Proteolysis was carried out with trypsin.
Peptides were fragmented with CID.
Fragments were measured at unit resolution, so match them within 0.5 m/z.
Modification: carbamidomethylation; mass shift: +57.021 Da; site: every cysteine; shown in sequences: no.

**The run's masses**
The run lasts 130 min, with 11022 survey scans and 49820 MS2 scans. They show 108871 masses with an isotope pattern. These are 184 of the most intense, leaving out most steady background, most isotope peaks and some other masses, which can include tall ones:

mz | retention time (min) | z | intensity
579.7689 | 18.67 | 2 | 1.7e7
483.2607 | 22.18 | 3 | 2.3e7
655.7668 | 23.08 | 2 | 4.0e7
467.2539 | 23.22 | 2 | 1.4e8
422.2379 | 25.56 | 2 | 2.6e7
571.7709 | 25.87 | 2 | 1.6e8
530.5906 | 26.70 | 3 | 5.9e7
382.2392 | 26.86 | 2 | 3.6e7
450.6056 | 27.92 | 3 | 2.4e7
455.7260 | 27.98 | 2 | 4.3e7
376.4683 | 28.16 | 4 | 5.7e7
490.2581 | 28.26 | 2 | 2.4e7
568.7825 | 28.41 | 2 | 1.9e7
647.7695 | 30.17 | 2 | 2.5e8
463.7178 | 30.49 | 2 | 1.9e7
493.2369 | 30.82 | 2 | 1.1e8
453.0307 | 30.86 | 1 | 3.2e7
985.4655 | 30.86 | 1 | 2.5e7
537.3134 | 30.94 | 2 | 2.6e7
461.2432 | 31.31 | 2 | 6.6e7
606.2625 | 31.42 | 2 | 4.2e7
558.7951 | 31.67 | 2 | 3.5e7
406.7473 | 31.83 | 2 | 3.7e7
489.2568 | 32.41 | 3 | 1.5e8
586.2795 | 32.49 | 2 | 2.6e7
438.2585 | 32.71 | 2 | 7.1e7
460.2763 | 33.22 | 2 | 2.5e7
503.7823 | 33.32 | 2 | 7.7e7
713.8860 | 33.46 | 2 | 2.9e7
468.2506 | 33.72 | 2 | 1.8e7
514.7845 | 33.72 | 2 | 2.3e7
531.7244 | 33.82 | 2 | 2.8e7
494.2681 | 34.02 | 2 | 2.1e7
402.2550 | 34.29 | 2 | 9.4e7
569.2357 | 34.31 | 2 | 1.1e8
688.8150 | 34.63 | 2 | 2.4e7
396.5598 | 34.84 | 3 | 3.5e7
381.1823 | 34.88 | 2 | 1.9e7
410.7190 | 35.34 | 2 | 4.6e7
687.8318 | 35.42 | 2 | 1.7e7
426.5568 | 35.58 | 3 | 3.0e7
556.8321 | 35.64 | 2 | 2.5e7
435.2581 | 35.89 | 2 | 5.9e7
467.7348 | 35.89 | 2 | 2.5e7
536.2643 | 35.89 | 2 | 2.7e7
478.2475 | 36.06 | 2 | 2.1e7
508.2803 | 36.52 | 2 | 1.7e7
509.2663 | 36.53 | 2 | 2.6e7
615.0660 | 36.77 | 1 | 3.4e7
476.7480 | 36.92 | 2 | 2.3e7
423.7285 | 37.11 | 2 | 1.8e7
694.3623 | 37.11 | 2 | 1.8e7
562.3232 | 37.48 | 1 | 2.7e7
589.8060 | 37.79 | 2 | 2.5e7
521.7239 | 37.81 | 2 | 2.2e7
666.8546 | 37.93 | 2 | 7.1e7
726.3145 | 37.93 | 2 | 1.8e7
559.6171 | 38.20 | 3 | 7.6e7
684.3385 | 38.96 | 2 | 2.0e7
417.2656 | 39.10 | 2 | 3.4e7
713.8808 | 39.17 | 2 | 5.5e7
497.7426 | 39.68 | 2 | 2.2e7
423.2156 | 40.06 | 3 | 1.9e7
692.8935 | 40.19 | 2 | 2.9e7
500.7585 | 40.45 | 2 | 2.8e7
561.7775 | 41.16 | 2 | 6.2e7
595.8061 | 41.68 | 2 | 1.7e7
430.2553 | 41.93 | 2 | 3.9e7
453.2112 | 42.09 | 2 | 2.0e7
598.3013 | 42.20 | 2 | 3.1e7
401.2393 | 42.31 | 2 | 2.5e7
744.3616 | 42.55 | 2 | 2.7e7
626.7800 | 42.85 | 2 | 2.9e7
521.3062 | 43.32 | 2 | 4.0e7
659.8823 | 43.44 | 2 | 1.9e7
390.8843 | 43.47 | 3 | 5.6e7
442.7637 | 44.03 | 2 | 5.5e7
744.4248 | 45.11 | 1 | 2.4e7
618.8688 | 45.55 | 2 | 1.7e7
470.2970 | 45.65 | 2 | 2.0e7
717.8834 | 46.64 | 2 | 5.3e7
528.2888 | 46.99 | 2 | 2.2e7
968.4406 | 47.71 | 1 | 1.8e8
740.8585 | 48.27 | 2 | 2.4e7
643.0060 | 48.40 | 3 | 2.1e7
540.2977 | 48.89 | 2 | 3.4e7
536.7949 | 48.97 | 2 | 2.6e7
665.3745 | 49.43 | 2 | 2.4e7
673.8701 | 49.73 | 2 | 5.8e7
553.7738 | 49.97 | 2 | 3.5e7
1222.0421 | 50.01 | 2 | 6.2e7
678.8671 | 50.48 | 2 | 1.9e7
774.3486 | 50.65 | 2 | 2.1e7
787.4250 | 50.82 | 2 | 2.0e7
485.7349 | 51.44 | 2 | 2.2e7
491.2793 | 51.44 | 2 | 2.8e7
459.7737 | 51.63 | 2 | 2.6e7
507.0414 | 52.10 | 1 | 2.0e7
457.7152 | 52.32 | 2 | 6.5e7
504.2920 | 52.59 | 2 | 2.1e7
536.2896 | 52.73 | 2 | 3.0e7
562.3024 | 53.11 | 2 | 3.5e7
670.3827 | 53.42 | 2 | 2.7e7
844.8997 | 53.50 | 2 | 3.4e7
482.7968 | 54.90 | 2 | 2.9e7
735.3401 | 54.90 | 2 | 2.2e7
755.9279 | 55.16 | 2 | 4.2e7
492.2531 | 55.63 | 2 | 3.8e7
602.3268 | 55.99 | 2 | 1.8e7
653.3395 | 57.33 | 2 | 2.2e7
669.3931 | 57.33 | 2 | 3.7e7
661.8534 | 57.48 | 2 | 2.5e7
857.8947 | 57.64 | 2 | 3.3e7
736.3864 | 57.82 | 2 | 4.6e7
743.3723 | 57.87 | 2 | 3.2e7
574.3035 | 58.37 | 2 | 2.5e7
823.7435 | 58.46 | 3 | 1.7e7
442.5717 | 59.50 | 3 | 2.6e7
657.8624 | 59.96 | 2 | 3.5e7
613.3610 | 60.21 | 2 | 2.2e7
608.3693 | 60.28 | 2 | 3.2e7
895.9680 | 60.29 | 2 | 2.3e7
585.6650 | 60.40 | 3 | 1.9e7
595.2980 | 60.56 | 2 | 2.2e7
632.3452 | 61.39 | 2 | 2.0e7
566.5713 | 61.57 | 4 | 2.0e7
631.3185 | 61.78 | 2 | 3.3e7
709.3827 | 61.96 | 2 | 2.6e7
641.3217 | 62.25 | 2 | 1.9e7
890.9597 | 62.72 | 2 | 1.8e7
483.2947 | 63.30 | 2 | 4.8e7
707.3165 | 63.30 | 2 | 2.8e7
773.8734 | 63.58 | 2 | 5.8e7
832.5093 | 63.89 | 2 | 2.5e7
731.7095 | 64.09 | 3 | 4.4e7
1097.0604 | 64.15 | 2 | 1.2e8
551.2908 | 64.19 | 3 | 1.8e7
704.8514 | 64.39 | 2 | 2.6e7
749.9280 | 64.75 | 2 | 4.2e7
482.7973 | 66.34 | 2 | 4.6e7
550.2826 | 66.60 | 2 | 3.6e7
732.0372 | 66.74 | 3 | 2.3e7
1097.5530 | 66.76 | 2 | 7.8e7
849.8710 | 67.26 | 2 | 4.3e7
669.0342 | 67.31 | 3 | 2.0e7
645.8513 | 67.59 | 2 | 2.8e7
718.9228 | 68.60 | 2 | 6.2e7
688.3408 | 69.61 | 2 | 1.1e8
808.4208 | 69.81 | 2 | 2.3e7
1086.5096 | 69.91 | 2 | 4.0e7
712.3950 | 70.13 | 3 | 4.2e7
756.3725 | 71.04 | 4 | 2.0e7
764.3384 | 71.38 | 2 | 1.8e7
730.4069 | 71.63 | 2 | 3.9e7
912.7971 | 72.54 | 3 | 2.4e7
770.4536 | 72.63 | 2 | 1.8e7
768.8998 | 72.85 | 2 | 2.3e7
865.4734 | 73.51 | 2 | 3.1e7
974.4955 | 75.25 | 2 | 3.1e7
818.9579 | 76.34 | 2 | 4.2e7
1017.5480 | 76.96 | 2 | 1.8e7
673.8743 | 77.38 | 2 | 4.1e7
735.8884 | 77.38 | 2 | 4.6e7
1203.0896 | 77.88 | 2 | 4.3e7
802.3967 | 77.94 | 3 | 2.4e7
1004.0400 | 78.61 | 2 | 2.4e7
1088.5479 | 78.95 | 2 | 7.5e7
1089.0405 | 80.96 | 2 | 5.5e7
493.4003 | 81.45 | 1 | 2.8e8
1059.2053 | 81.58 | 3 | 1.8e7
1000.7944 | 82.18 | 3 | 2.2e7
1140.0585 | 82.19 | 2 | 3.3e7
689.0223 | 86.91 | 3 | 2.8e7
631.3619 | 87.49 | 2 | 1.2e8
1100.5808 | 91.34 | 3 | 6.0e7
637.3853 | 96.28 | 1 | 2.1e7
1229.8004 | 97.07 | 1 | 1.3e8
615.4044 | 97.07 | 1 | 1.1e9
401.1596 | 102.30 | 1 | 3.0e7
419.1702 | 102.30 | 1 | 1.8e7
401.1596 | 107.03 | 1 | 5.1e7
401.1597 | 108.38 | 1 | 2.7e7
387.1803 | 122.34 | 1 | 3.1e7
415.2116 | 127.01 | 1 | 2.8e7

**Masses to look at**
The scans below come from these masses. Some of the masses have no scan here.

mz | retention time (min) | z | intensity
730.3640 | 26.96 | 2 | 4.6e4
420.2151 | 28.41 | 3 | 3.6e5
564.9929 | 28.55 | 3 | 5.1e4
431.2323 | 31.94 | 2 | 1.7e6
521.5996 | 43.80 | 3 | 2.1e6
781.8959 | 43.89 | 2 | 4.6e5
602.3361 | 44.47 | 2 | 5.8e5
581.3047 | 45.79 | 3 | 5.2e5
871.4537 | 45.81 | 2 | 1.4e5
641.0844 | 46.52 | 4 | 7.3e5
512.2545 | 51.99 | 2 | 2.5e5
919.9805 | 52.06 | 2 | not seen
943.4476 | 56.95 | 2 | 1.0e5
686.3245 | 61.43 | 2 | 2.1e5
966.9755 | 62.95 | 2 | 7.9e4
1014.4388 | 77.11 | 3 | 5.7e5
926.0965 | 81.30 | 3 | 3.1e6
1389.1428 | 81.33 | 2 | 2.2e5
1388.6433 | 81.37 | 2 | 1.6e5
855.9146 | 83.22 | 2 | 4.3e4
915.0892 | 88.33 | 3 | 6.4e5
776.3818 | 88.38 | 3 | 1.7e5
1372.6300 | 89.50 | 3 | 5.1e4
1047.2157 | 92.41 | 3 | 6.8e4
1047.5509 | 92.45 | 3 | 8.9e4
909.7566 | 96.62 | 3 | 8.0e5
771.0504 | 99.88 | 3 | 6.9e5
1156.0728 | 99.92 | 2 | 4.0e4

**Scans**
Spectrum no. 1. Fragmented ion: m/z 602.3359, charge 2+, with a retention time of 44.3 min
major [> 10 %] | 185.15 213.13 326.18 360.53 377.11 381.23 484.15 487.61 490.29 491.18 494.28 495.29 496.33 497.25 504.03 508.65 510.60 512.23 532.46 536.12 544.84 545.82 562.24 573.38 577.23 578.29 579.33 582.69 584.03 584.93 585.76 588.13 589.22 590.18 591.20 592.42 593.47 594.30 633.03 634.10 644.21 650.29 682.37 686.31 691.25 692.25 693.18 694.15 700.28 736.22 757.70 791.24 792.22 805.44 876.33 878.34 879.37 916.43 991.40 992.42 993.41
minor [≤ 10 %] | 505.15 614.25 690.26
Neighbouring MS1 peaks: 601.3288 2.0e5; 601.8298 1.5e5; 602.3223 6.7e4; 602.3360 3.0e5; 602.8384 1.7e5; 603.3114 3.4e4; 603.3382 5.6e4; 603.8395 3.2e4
Candidates, best first:
- VILSVTSPEMK (confidence 0.99)
Peaks accounted for:
- y4, 504.03
- y5, 591.20
- y6, 692.25
- y7, 791.24
- y8, 878.34
- y9, 991.40
- y9++, 496.33
- b2, 213.13
- b3, 326.18
- b5, 512.23
- b7, 700.28
- b5-H2O, 494.28
- b7-H2O, 682.37
- a2, 185.15
- precursor-H2O++, 593.47
- b5-H2O iso1, 495.29
- y4 iso1, 505.15
- y6 iso1, 693.18
- y8 iso1, 879.37
- y9 iso1, 992.42

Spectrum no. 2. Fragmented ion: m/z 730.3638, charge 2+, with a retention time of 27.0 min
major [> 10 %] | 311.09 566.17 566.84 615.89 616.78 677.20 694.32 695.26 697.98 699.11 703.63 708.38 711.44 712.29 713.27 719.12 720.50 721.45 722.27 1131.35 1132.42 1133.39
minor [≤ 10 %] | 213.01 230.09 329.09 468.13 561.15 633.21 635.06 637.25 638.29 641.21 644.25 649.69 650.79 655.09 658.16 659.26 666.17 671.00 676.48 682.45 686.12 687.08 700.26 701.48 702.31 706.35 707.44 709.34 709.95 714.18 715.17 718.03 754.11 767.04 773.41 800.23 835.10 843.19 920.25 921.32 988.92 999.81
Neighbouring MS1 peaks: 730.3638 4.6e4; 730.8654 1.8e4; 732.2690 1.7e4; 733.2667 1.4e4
Candidates, best first:
- QTVPGGPSVACSTAK (confidence 0.90)
Peaks accounted for:
- y5, 566.17
- y9, 920.25
- y12, 1131.35
- y13++, 615.89
- y14++, 666.17
- b2, 230.09
- b3, 329.09
- y7-NH3, 719.12
- b2-NH3, 213.01
- b3-H2O, 311.09
- b8-H2O, 706.35
- b7 or y6, 637.25
- precursor-H2O++, 721.45
- y9 iso1, 921.32
- y12 iso1, 1132.42

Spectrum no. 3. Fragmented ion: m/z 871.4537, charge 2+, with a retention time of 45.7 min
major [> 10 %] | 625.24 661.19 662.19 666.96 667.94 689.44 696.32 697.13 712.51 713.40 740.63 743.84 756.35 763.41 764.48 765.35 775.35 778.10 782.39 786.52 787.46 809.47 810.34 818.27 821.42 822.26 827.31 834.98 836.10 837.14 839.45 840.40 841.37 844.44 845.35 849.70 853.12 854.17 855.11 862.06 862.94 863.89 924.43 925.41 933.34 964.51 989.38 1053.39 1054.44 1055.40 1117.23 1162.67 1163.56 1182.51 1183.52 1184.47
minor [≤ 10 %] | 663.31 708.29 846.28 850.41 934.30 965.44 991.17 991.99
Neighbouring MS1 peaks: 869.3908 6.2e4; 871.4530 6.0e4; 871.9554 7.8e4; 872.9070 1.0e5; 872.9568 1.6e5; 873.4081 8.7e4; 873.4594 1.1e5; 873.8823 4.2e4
Candidates, best first:
- AVFNKEEDIATYTIK (confidence 0.99)
Peaks accounted for:
- y5, 625.24
- y6, 696.32
- y7, 809.47
- y8, 924.43
- y9, 1053.39
- y10, 1182.51
- y13++, 786.52
- y14++, 836.10
- b6, 689.44
- b7, 818.27
- b8, 933.34
- y6 iso1, 697.13
- y7 iso1, 810.34
- y8 iso1, 925.41
- b8 iso1, 934.30
- y9 iso1, 1054.44
- y10 iso1, 1183.52

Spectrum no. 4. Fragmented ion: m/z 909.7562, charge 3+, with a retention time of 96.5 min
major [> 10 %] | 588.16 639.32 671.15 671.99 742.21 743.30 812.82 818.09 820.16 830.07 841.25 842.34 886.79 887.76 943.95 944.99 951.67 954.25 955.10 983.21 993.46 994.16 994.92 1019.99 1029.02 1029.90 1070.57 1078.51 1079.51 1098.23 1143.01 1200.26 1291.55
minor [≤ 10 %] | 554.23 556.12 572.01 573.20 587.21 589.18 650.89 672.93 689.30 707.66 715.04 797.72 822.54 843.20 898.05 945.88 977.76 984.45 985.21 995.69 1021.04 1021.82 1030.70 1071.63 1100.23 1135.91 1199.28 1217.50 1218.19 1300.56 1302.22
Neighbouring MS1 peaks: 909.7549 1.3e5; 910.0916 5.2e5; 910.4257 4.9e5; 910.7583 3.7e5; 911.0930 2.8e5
Candidates, best first:
- DDVELVAVNDPFITTDYMTYMFK (confidence 0.99)
Peaks accounted for:
- y4, 588.16
- y5, 689.30
- y6, 820.16
- y7, 983.21
- y8, 1098.23
- y11++, 707.66
- y14++, 886.79
- y15++, 943.95
- y16++, 993.46
- y17++, 1029.02
- y18++, 1078.51
- b5, 572.01
- b6, 671.15
- b7, 742.21
- b8, 841.25
- b17++, 954.25
- b19++, 1070.57
- b21++, 1217.50
- b20-H2O++, 1143.01
- b18++ or y17-H2O++, 1019.99
- y4 iso1, 589.18
- b6 iso1, 671.99
- b7 iso1, 743.30
- b8 iso1, 842.34

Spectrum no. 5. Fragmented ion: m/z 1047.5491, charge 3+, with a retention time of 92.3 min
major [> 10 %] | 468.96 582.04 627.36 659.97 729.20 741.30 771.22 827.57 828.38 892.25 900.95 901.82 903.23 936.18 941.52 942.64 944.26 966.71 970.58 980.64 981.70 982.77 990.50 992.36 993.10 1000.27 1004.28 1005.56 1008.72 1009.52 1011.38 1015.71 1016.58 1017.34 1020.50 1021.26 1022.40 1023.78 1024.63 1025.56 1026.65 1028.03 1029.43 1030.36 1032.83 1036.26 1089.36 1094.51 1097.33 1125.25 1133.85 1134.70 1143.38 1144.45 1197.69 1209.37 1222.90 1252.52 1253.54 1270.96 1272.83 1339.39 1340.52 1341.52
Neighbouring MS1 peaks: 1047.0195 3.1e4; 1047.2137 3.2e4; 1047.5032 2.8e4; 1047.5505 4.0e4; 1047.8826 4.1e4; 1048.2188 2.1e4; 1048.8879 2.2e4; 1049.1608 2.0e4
Candidates, best first:
- LGPEISVQGNVDPAYLFSPLPALTN(deam)EIER (confidence 0.25)
- LGPEISVQGNVDPAYLFSPLPALTNEIER selected as M+1 (confidence 0.25)
Peaks accounted for (first sequence):
- y17++, 966.71
- y23++, 1272.83
- b11, 1094.51
- b15++, 771.22
- b16++, 827.57
- b17++, 900.95
- b19++, 993.10
- b22++, 1133.85

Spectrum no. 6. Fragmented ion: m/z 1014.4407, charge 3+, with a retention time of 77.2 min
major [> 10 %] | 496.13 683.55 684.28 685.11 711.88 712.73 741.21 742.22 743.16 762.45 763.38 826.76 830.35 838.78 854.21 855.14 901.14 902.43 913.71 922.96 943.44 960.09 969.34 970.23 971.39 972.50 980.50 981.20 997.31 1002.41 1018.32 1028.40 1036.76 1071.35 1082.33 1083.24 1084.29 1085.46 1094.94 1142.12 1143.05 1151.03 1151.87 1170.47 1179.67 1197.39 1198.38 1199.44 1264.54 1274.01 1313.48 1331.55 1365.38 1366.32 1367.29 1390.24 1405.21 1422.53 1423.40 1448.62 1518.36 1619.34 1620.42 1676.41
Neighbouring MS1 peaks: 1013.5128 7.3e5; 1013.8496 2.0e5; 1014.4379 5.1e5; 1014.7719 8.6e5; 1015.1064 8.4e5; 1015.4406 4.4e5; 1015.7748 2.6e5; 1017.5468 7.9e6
Candidates, best first:
- VDWDKWADEDEETGPADLDLGGMDFSK (confidence 0.99)
Peaks accounted for:
- y4, 496.13
- y6, 684.28
- y7, 741.21
- y8, 854.21
- y9, 969.34
- y10, 1082.33
- y11, 1197.39
- y13, 1365.38
- y13++, 683.55
- y14, 1422.53
- y14++, 711.88
- y15++, 762.45
- y16++, 826.76
- y20++, 1071.35
- b6, 830.35
- b12, 1518.36
- b14, 1676.41
- b14++, 838.78
- b16++, 922.96
- b17++, 980.50
- b18++, 1036.76
- b19++, 1094.94
- b20++, 1151.03
- b21++, 1179.67
- b23++, 1274.01
- b16-H2O++, 913.71
- b17-H2O++, 971.39
- b19-H2O++, 1085.46
- b21-H2O++, 1170.47
- b23-H2O++, 1264.54
- y6 iso1, 685.11
- y7 iso1, 742.22
- y8 iso1, 855.14
- y9 iso1, 970.23
- y10 iso1, 1083.24
- y11 iso1, 1198.38
- y14 iso1, 1423.40

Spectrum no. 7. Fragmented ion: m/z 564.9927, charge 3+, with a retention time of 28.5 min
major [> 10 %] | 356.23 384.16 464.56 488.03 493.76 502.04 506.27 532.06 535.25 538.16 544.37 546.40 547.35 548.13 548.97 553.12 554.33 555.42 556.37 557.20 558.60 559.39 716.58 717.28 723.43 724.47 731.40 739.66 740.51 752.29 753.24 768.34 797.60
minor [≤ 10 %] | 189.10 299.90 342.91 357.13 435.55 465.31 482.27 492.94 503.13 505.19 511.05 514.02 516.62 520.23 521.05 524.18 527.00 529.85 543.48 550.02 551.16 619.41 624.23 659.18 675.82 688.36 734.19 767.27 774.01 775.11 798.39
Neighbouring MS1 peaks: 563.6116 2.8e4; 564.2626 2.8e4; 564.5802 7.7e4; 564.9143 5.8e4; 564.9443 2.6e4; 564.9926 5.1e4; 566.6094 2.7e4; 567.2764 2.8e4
Candidates, best first: unknown

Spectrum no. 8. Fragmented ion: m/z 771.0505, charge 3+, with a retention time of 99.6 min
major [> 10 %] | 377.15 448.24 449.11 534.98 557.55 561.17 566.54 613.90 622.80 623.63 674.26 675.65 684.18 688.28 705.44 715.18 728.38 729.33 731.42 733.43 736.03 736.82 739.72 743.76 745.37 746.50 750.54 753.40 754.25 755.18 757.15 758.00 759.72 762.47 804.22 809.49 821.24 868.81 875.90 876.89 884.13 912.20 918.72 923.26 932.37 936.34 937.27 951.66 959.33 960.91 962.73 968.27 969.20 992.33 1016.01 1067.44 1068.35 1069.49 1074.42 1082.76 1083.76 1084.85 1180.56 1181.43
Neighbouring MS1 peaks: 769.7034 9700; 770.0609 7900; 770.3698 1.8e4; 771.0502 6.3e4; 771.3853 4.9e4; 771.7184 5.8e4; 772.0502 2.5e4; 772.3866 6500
Candidates, best first:
- KQDDGPYPTELMDFLIAMVK (confidence 0.99)
Peaks accounted for:
- y3, 377.15
- y4, 448.24
- y5, 561.17
- y6, 674.26
- y7, 821.24
- y8, 936.34
- y9, 1067.44
- y10, 1180.56
- y13++, 754.25
- b7, 804.22
- b10++, 566.54
- b11++, 622.80
- b12++, 688.28
- b15++, 875.90
- b16++, 932.37
- b17++, 968.27
- b11-H2O++, 613.90
- b19++ or y19-H2O++, 1082.76
- y8 iso1, 937.27

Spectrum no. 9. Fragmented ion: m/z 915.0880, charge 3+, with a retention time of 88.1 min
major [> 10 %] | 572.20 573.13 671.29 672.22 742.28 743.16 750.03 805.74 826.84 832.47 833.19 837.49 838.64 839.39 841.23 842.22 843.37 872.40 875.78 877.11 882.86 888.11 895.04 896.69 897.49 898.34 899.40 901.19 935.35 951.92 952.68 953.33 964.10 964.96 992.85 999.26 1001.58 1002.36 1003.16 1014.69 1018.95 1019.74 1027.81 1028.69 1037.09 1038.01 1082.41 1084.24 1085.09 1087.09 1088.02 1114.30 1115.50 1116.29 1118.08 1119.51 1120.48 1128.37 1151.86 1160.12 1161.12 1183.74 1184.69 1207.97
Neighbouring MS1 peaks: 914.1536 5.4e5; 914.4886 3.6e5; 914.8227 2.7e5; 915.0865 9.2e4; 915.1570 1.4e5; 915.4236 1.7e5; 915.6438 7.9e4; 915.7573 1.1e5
Compared with scan 4, the neutral mass is about 16.00 Da heavier. Recurring here: scan 4's b5, b6, b7 and b8. Shifted by that mass, divided by the ion's charge: scan 4's y7 to 999.26, y8 to 1114.30, y14++ to 895.04, y15++ to 951.92, y16++ to 1001.58.
Candidates, best first:
- DDVELVAVNDPFITTDYM(ox)TYMFK (confidence 0.75)
- DDVELVAVNDPFITTDYMTYM(ox)FK (confidence 0.10)
Peaks accounted for (first sequence):
- y7, 999.26
- y8, 1114.30
- y13++, 837.49
- y14++, 895.04
- y15++, 951.92
- y16++, 1001.58
- y17++, 1037.09
- y20++, 1207.97
- b5, 572.20
- b6, 671.29
- b7, 742.28
- b8, 841.23
- b18++, 1027.81
- b20++, 1160.12
- b6 iso1, 672.22
- b7 iso1, 743.16

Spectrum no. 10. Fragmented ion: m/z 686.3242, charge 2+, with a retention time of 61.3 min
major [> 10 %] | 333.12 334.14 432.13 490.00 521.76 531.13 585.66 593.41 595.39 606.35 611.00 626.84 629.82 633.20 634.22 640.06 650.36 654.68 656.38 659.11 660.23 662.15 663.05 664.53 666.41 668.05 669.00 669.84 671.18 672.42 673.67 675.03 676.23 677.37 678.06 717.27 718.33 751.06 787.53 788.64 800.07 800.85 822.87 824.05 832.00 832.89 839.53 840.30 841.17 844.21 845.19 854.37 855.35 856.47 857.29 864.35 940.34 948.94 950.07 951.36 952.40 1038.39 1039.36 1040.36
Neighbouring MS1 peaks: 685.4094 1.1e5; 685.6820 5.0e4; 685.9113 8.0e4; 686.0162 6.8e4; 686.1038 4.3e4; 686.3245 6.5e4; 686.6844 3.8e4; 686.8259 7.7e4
Candidates, best first:
- DAFSSFGEVVDAK (confidence 0.99)
Peaks accounted for:
- y3, 333.12
- y4, 432.13
- y5, 531.13
- y6, 660.23
- y7, 717.27
- y8, 864.35
- y9, 951.36
- y10, 1038.39
- y11++, 593.41
- b3, 334.14
- b9, 940.34
- b10, 1039.36
- b5-H2O, 490.00
- precursor-H2O++, 677.37
- y7 iso1, 718.33
- y9 iso1, 952.40
- b10 iso1, 1040.36

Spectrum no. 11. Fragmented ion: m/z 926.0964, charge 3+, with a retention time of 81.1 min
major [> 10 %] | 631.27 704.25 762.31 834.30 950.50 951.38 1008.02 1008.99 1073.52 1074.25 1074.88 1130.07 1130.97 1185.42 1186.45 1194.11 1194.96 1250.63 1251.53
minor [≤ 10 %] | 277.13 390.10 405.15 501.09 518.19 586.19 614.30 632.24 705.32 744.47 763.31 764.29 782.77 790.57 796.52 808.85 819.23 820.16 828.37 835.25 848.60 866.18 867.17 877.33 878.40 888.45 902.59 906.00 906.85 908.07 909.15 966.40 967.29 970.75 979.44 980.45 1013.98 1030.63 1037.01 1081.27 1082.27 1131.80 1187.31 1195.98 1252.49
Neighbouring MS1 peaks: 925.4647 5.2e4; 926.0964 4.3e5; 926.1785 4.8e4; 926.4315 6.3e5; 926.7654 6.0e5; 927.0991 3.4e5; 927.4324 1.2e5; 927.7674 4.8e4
Candidates, best first:
- LYIQIMDPADEDKYDFDPLDMTK (confidence 0.99)
Peaks accounted for:
- y6, 704.25
- y7, 819.23
- y8, 966.40
- y13++, 808.85
- y14++, 866.18
- y16++, 950.50
- y17++, 1008.02
- y18++, 1073.52
- y19++, 1130.07
- y20++, 1194.11
- y21++, 1250.63
- y21+++, 834.30
- b2, 277.13
- b3, 390.10
- b4, 518.19
- b5, 631.27
- b6, 762.31
- b7, 877.33
- b15++, 906.00
- b16++, 979.44
- b17++, 1037.01
- b5-NH3, 614.30
- y20-NH3++ or y20-H2O++, 1185.42
- b5 iso1, 632.24
- y6 iso1, 705.32
- b6 iso1, 763.31
- y7 iso1, 820.16
- b7 iso1, 878.40
- y8 iso1, 967.29

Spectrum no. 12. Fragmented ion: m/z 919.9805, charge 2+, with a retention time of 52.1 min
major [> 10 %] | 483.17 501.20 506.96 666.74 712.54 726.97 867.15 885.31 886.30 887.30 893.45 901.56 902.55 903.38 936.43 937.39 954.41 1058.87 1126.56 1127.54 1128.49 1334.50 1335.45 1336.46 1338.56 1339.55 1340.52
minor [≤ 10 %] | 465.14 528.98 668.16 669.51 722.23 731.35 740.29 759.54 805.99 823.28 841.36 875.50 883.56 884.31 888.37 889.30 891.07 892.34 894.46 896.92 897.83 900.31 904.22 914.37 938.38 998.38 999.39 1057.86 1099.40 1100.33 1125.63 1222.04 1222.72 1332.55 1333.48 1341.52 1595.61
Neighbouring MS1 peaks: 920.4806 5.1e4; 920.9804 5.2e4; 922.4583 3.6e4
Candidates, best first:
- SATVAAPAATIPGPCMVPK (confidence 0.90)
Peaks accounted for:
- y6, 731.35
- y8, 885.31
- y9, 998.38
- y10, 1099.40
- y13, 1338.56
- b6, 501.20
- b9, 740.29
- b10, 841.36
- b11, 954.41
- b17, 1595.61
- b6-H2O, 483.17
- b9-H2O, 722.23
- b10-H2O, 823.28
- b11-H2O, 936.43
- y8 iso1, 886.30
- b11-H2O iso1, 937.39

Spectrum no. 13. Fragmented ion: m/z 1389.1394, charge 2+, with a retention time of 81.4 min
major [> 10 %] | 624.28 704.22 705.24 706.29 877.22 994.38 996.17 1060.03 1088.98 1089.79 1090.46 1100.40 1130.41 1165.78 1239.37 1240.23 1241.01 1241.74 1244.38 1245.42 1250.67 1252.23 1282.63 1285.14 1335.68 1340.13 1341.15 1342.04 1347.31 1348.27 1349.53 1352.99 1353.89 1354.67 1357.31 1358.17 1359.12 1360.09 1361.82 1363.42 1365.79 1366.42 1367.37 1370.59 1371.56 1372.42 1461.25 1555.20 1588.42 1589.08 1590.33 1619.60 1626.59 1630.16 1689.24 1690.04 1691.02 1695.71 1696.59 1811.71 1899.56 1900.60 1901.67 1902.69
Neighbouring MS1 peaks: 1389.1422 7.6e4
Candidates, best first:
- LYIQIMDPADEDKYDFDPLDMTK selected as M+1 (confidence 0.55)
Peaks accounted for:
- y6, 704.22
- y10, 1244.38
- y11, 1372.42
- y16, 1899.56
- y21++, 1250.67
- b7, 877.22
- b14, 1695.71

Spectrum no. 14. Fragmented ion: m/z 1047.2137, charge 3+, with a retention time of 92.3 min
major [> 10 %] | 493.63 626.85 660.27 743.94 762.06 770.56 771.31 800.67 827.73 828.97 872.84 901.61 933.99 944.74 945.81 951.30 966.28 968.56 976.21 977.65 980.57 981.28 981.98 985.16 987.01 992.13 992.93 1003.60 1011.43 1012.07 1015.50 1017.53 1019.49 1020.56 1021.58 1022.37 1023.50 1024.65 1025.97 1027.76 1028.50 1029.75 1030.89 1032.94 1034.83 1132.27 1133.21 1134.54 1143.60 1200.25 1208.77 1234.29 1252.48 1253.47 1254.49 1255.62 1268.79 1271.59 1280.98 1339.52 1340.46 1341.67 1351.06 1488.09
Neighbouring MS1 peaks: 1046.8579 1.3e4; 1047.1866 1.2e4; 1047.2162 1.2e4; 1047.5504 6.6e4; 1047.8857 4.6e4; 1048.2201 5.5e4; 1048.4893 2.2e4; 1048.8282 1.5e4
Candidates, best first:
- LGPEISVQGNVDPAYLFSPLPALTNEIER (confidence 0.90)
Peaks accounted for:
- y5, 660.27
- y11, 1252.48
- y11++, 626.85
- y13++, 743.94
- y14++, 800.67
- y17++, 966.28
- y18++, 1023.50
- b16++, 827.73
- b18++, 944.74
- b19++, 992.93
- b15-H2O++, 762.06

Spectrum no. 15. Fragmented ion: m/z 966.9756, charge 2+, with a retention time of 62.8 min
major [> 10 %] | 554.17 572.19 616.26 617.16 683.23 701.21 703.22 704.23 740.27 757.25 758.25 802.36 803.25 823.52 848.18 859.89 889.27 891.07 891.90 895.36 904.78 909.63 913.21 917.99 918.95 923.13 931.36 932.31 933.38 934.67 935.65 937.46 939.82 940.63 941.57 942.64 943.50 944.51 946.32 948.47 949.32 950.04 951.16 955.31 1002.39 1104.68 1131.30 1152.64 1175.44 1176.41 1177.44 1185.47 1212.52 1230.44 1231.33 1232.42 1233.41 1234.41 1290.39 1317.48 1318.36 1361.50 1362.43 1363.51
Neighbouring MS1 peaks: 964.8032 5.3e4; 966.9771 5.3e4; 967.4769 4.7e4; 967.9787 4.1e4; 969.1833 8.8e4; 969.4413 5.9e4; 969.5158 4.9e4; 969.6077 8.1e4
Candidates, best first:
- TLDEIEGPFEVSPDGTVK (confidence 0.90)
Peaks accounted for:
- y6, 616.26
- y7, 703.22
- y8, 802.36
- y9, 931.36
- y11, 1175.44
- y12, 1232.42
- y13, 1361.50
- y16++, 859.89
- b5, 572.19
- b6, 701.21
- b7, 758.25
- b9, 1002.39
- b10, 1131.30
- b11, 1230.44
- b12, 1317.48
- b5-H2O, 554.17
- b6-H2O, 683.23
- b7-H2O, 740.27
- b11-H2O, 1212.52
- y6 iso1, 617.16
- y7 iso1, 704.23
- y8 iso1, 803.25
- y9 iso1, 932.31
- y11 iso1, 1176.41
- b11 iso1, 1231.33
- y12 iso1, 1233.41
- b12 iso1, 1318.36
- y13 iso1, 1362.43

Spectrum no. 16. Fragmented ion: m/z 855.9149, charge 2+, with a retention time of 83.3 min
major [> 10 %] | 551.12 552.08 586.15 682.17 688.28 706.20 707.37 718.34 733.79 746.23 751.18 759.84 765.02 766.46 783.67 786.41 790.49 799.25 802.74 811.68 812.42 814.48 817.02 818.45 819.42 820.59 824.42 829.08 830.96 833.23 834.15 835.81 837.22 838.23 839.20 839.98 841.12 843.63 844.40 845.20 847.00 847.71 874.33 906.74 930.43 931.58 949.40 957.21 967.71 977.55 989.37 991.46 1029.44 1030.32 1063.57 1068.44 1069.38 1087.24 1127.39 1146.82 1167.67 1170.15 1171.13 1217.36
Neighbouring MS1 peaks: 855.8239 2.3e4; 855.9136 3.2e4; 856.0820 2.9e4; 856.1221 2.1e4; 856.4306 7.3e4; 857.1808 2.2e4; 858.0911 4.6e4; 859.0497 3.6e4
Candidates, best first:
- (pyro)-QFYEMVGHFVEITK (confidence 0.90)
Peaks accounted for:
- y8, 930.43
- y9, 1029.44
- b4, 551.12
- b5, 682.17
- precursor-H2O++, 847.00
- y8 iso1, 931.58

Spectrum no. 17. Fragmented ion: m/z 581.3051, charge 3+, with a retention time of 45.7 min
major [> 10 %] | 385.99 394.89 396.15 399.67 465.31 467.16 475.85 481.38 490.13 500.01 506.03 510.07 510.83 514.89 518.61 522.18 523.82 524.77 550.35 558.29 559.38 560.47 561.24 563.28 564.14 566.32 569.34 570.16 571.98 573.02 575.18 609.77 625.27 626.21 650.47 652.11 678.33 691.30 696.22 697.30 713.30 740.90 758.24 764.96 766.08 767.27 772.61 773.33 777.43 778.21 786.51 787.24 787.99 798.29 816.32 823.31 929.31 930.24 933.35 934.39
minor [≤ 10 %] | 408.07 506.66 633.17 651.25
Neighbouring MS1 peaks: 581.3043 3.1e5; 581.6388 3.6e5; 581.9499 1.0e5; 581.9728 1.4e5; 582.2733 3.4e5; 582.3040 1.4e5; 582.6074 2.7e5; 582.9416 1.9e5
Same neutral mass as scan 3, in a different charge state and at about the same time. Recurring here: scan 3's b8, y5, y6 and y13++.
Candidates, best first:
- AVFNKEEDIATYTIK (confidence 0.99)
Peaks accounted for:
- y5, 625.27
- y6, 696.22
- y13++, 786.51
- b8, 933.35
- b8++, 467.16
- b9++, 523.82
- b10++, 559.38
- b11++, 609.77
- b12++, 691.30
- b14++, 798.29
- y6-H2O, 678.33
- precursor-H2O+++, 575.18

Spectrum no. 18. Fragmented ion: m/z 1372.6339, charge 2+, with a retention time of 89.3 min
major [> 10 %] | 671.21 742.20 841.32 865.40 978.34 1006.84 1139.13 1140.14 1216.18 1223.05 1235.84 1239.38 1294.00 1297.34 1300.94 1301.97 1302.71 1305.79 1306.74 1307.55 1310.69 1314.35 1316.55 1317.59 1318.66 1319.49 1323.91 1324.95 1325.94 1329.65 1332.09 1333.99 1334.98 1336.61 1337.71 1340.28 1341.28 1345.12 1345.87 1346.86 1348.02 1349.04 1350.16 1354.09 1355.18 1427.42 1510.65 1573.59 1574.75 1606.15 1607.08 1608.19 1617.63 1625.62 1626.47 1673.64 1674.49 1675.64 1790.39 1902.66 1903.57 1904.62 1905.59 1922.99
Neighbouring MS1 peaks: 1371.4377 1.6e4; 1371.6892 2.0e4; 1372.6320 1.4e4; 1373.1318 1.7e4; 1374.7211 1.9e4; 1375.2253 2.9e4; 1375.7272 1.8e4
Candidates, best first:
- DDVELVAVNDPFITTDYM(ox)TYMFK selected as M+1 (confidence 0.45)
- DDVELVAVNDPFITTDYMTYM(ox)FK selected as M+1 (confidence 0.25)
Peaks accounted for (first sequence):
- y10, 1316.55
- y13, 1673.64
- y15, 1902.66
- b6, 671.21
- b7, 742.20
- b8, 841.32
- b13, 1427.42
- b14-H2O, 1510.65
- b12 or y22++, 1314.35
- y10 iso1, 1317.59
- y13 iso1, 1674.49

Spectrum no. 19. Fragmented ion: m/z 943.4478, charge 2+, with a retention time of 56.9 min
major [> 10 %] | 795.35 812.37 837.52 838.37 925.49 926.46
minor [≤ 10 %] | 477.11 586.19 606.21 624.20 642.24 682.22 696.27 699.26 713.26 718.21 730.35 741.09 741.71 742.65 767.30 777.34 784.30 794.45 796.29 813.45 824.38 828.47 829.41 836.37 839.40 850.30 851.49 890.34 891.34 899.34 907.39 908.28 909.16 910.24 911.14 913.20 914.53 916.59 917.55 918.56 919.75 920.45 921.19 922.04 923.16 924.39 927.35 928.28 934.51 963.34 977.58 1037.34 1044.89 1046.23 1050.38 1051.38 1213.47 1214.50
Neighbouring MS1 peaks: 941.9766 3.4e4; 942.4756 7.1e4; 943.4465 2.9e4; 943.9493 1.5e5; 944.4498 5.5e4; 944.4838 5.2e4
Candidates, best first:
- LVPEYAYSLDEEGICK (confidence 0.90)
Peaks accounted for:
- y4, 477.11
- y5, 606.21
- y7, 850.30
- y8, 963.34
- y9, 1050.38
- y10, 1213.47
- y14++, 837.52
- b7, 836.37
- y6-NH3, 718.21
- y7 iso1, 851.49
- y9 iso1, 1051.38
- y10 iso1, 1214.50

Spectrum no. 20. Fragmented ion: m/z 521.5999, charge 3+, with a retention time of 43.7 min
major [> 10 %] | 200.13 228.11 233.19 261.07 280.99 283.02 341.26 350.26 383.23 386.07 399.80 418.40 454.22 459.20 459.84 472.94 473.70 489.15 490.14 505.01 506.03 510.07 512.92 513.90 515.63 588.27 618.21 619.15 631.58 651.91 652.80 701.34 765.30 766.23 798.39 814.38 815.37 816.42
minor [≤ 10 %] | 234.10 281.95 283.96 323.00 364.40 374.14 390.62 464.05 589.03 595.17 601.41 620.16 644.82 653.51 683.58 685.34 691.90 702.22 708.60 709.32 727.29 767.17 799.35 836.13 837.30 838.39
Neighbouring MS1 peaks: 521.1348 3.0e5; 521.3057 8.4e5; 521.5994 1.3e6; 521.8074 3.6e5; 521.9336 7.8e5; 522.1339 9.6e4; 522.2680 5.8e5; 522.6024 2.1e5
Candidates, best first:
- FITHEVAFEDINK (confidence 0.99)
Peaks accounted for:
- y3, 374.14
- y4, 489.15
- y5, 618.21
- y6, 765.30
- y6++, 383.23
- y10++, 601.41
- b6, 727.29
- b7, 798.39
- b7++, 399.80
- b8++, 473.70
- b10++, 595.17
- b7-H2O++, 390.62
- y2 or b2, 261.07
- y11++ or b11++, 651.91
- y12++ or b12++, 708.60
- precursor-H2O+++, 515.63
- y6 iso1, 766.23
- b7 iso1, 799.35

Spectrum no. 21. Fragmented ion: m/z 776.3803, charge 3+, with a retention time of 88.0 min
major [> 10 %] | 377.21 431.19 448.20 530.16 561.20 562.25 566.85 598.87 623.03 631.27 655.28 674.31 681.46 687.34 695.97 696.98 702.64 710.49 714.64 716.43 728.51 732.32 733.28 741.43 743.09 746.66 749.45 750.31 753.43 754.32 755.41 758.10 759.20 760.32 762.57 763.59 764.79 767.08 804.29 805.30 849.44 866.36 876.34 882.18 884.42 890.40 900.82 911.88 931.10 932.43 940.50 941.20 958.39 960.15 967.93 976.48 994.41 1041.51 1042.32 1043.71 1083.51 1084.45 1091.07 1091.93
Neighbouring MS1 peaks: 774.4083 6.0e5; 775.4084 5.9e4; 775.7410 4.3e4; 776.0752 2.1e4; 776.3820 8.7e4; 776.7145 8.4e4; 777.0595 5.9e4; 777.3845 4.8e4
Against scan 8, this peptide measures about 15.99 Da heavier. Shared peaks include scan 8's b7, b11++, y3, y4, y5 and y6. Shifted by that mass, divided by the ion's charge: scan 8's b16++ to 940.50, y9 to 1083.51, y13++ to 762.57.
Candidates, best first:
- KQDDGPYPTELM(ox)DFLIAMVK (confidence 0.99)
Peaks accounted for:
- y3, 377.21
- y4, 448.20
- y5, 561.20
- y6, 674.31
- y9, 1083.51
- y10++, 598.87
- y13++, 762.57
- b7, 804.29
- b11++, 623.03
- b16++, 940.50
- b18++, 1041.51
- y13-H2O++ or b13++, 753.43
- b19++ or y19-H2O++, 1091.07
- b7 iso1, 805.30
- y9 iso1, 1084.45

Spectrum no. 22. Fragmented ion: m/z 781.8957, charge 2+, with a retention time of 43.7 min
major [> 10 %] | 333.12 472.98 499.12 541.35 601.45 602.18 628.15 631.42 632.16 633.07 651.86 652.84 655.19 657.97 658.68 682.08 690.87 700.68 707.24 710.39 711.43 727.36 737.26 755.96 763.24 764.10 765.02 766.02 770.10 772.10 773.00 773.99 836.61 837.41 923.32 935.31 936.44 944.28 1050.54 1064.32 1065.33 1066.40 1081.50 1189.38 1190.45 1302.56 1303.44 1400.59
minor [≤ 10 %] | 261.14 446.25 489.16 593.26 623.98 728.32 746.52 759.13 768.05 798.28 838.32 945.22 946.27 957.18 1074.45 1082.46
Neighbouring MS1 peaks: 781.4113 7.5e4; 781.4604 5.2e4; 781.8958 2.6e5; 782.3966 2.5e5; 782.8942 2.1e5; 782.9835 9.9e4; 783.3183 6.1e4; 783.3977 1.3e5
The same neutral mass as scan 20, at another charge and at about the same time. The peaks in common include that scan's b6, b7, y4, y6 and y10++.
Candidates, best first:
- FITHEVAFEDINK (confidence 0.99)
Peaks accounted for:
- y4, 489.16
- y6, 765.02
- y7, 836.61
- y8, 935.31
- y9, 1064.32
- y10++, 601.45
- b4, 499.12
- b5, 628.15
- b6, 727.36
- b7, 798.28
- b9, 1074.45
- b10, 1189.38
- y2 or b2, 261.14
- y11++ or b11++, 651.86
- y11 or b11, 1302.56
- b6 iso1, 728.32
- y7 iso1, 837.41
- y8 iso1, 936.44

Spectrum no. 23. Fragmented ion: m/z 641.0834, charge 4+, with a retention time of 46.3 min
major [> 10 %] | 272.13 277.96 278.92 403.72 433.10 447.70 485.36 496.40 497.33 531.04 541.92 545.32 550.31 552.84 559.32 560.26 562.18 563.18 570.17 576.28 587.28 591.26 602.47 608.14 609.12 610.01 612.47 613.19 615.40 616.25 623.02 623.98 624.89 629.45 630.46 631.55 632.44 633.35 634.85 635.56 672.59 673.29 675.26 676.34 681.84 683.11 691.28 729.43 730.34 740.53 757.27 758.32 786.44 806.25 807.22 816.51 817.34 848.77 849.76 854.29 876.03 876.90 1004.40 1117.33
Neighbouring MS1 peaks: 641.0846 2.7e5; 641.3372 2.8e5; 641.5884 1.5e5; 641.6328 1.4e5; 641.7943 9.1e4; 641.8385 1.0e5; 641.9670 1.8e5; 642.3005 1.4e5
Candidates, best first:
- DRPSLVGEHLIYVSTHQNSGVPR (confidence 0.99)
Peaks accounted for:
- y6, 629.45
- y7, 757.27
- y8++, 447.70
- y10++, 541.92
- y11++, 591.26
- y12++, 673.29
- y13++, 729.43
- y15+++, 570.17
- y16+++, 613.19
- y17+++, 632.44
- b9++, 496.40
- b10++, 552.84
- b11++, 609.12
- b12++, 691.28
- b13++, 740.53
- y2 or b2, 272.13
- b8 or y15++, 854.29

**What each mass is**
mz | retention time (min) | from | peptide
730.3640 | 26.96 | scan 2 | QTVPGGPSVACSTAK
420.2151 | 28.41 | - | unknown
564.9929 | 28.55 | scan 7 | unknown
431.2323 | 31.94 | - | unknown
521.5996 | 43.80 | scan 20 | FITHEVAFEDINK
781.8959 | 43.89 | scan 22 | FITHEVAFEDINK
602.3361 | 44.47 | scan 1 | VILSVTSPEMK
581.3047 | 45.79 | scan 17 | AVFNKEEDIATYTIK
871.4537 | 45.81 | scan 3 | AVFNKEEDIATYTIK
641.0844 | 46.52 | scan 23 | DRPSLVGEHLIYVSTHQNSGVPR
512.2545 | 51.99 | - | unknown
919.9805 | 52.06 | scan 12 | SATVAAPAATIPGPCMVPK
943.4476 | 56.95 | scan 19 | LVPEYAYSLDEEGICK
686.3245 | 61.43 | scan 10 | DAFSSFGEVVDAK
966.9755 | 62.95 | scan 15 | TLDEIEGPFEVSPDGTVK
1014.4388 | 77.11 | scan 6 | VDWDKWADEDEETGPADLDLGGMDFSK
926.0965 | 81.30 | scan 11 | LYIQIMDPADEDKYDFDPLDMTK
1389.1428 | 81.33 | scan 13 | LYIQIMDPADEDKYDFDPLDMTK selected as M+1 (uncertain)
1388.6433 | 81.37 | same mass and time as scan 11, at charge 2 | LYIQIMDPADEDKYDFDPLDMTK
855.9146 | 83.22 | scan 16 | (pyro)-QFYEMVGHFVEITK
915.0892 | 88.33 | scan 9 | DDVELVAVNDPFITTDYM(ox)TYMFK (site uncertain)
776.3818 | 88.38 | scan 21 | KQDDGPYPTELM(ox)DFLIAMVK
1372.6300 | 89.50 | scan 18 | DDVELVAVNDPFITTDYM(ox)TYMFK selected as M+1 (only a guess)
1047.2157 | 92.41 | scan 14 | LGPEISVQGNVDPAYLFSPLPALTNEIER
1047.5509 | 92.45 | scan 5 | LGPEISVQGNVDPAYLFSPLPALTN(deam)EIER (only a guess)
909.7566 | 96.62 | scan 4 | DDVELVAVNDPFITTDYMTYMFK
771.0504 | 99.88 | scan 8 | KQDDGPYPTELMDFLIAMVK
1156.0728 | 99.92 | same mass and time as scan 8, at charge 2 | KQDDGPYPTELMDFLIAMVK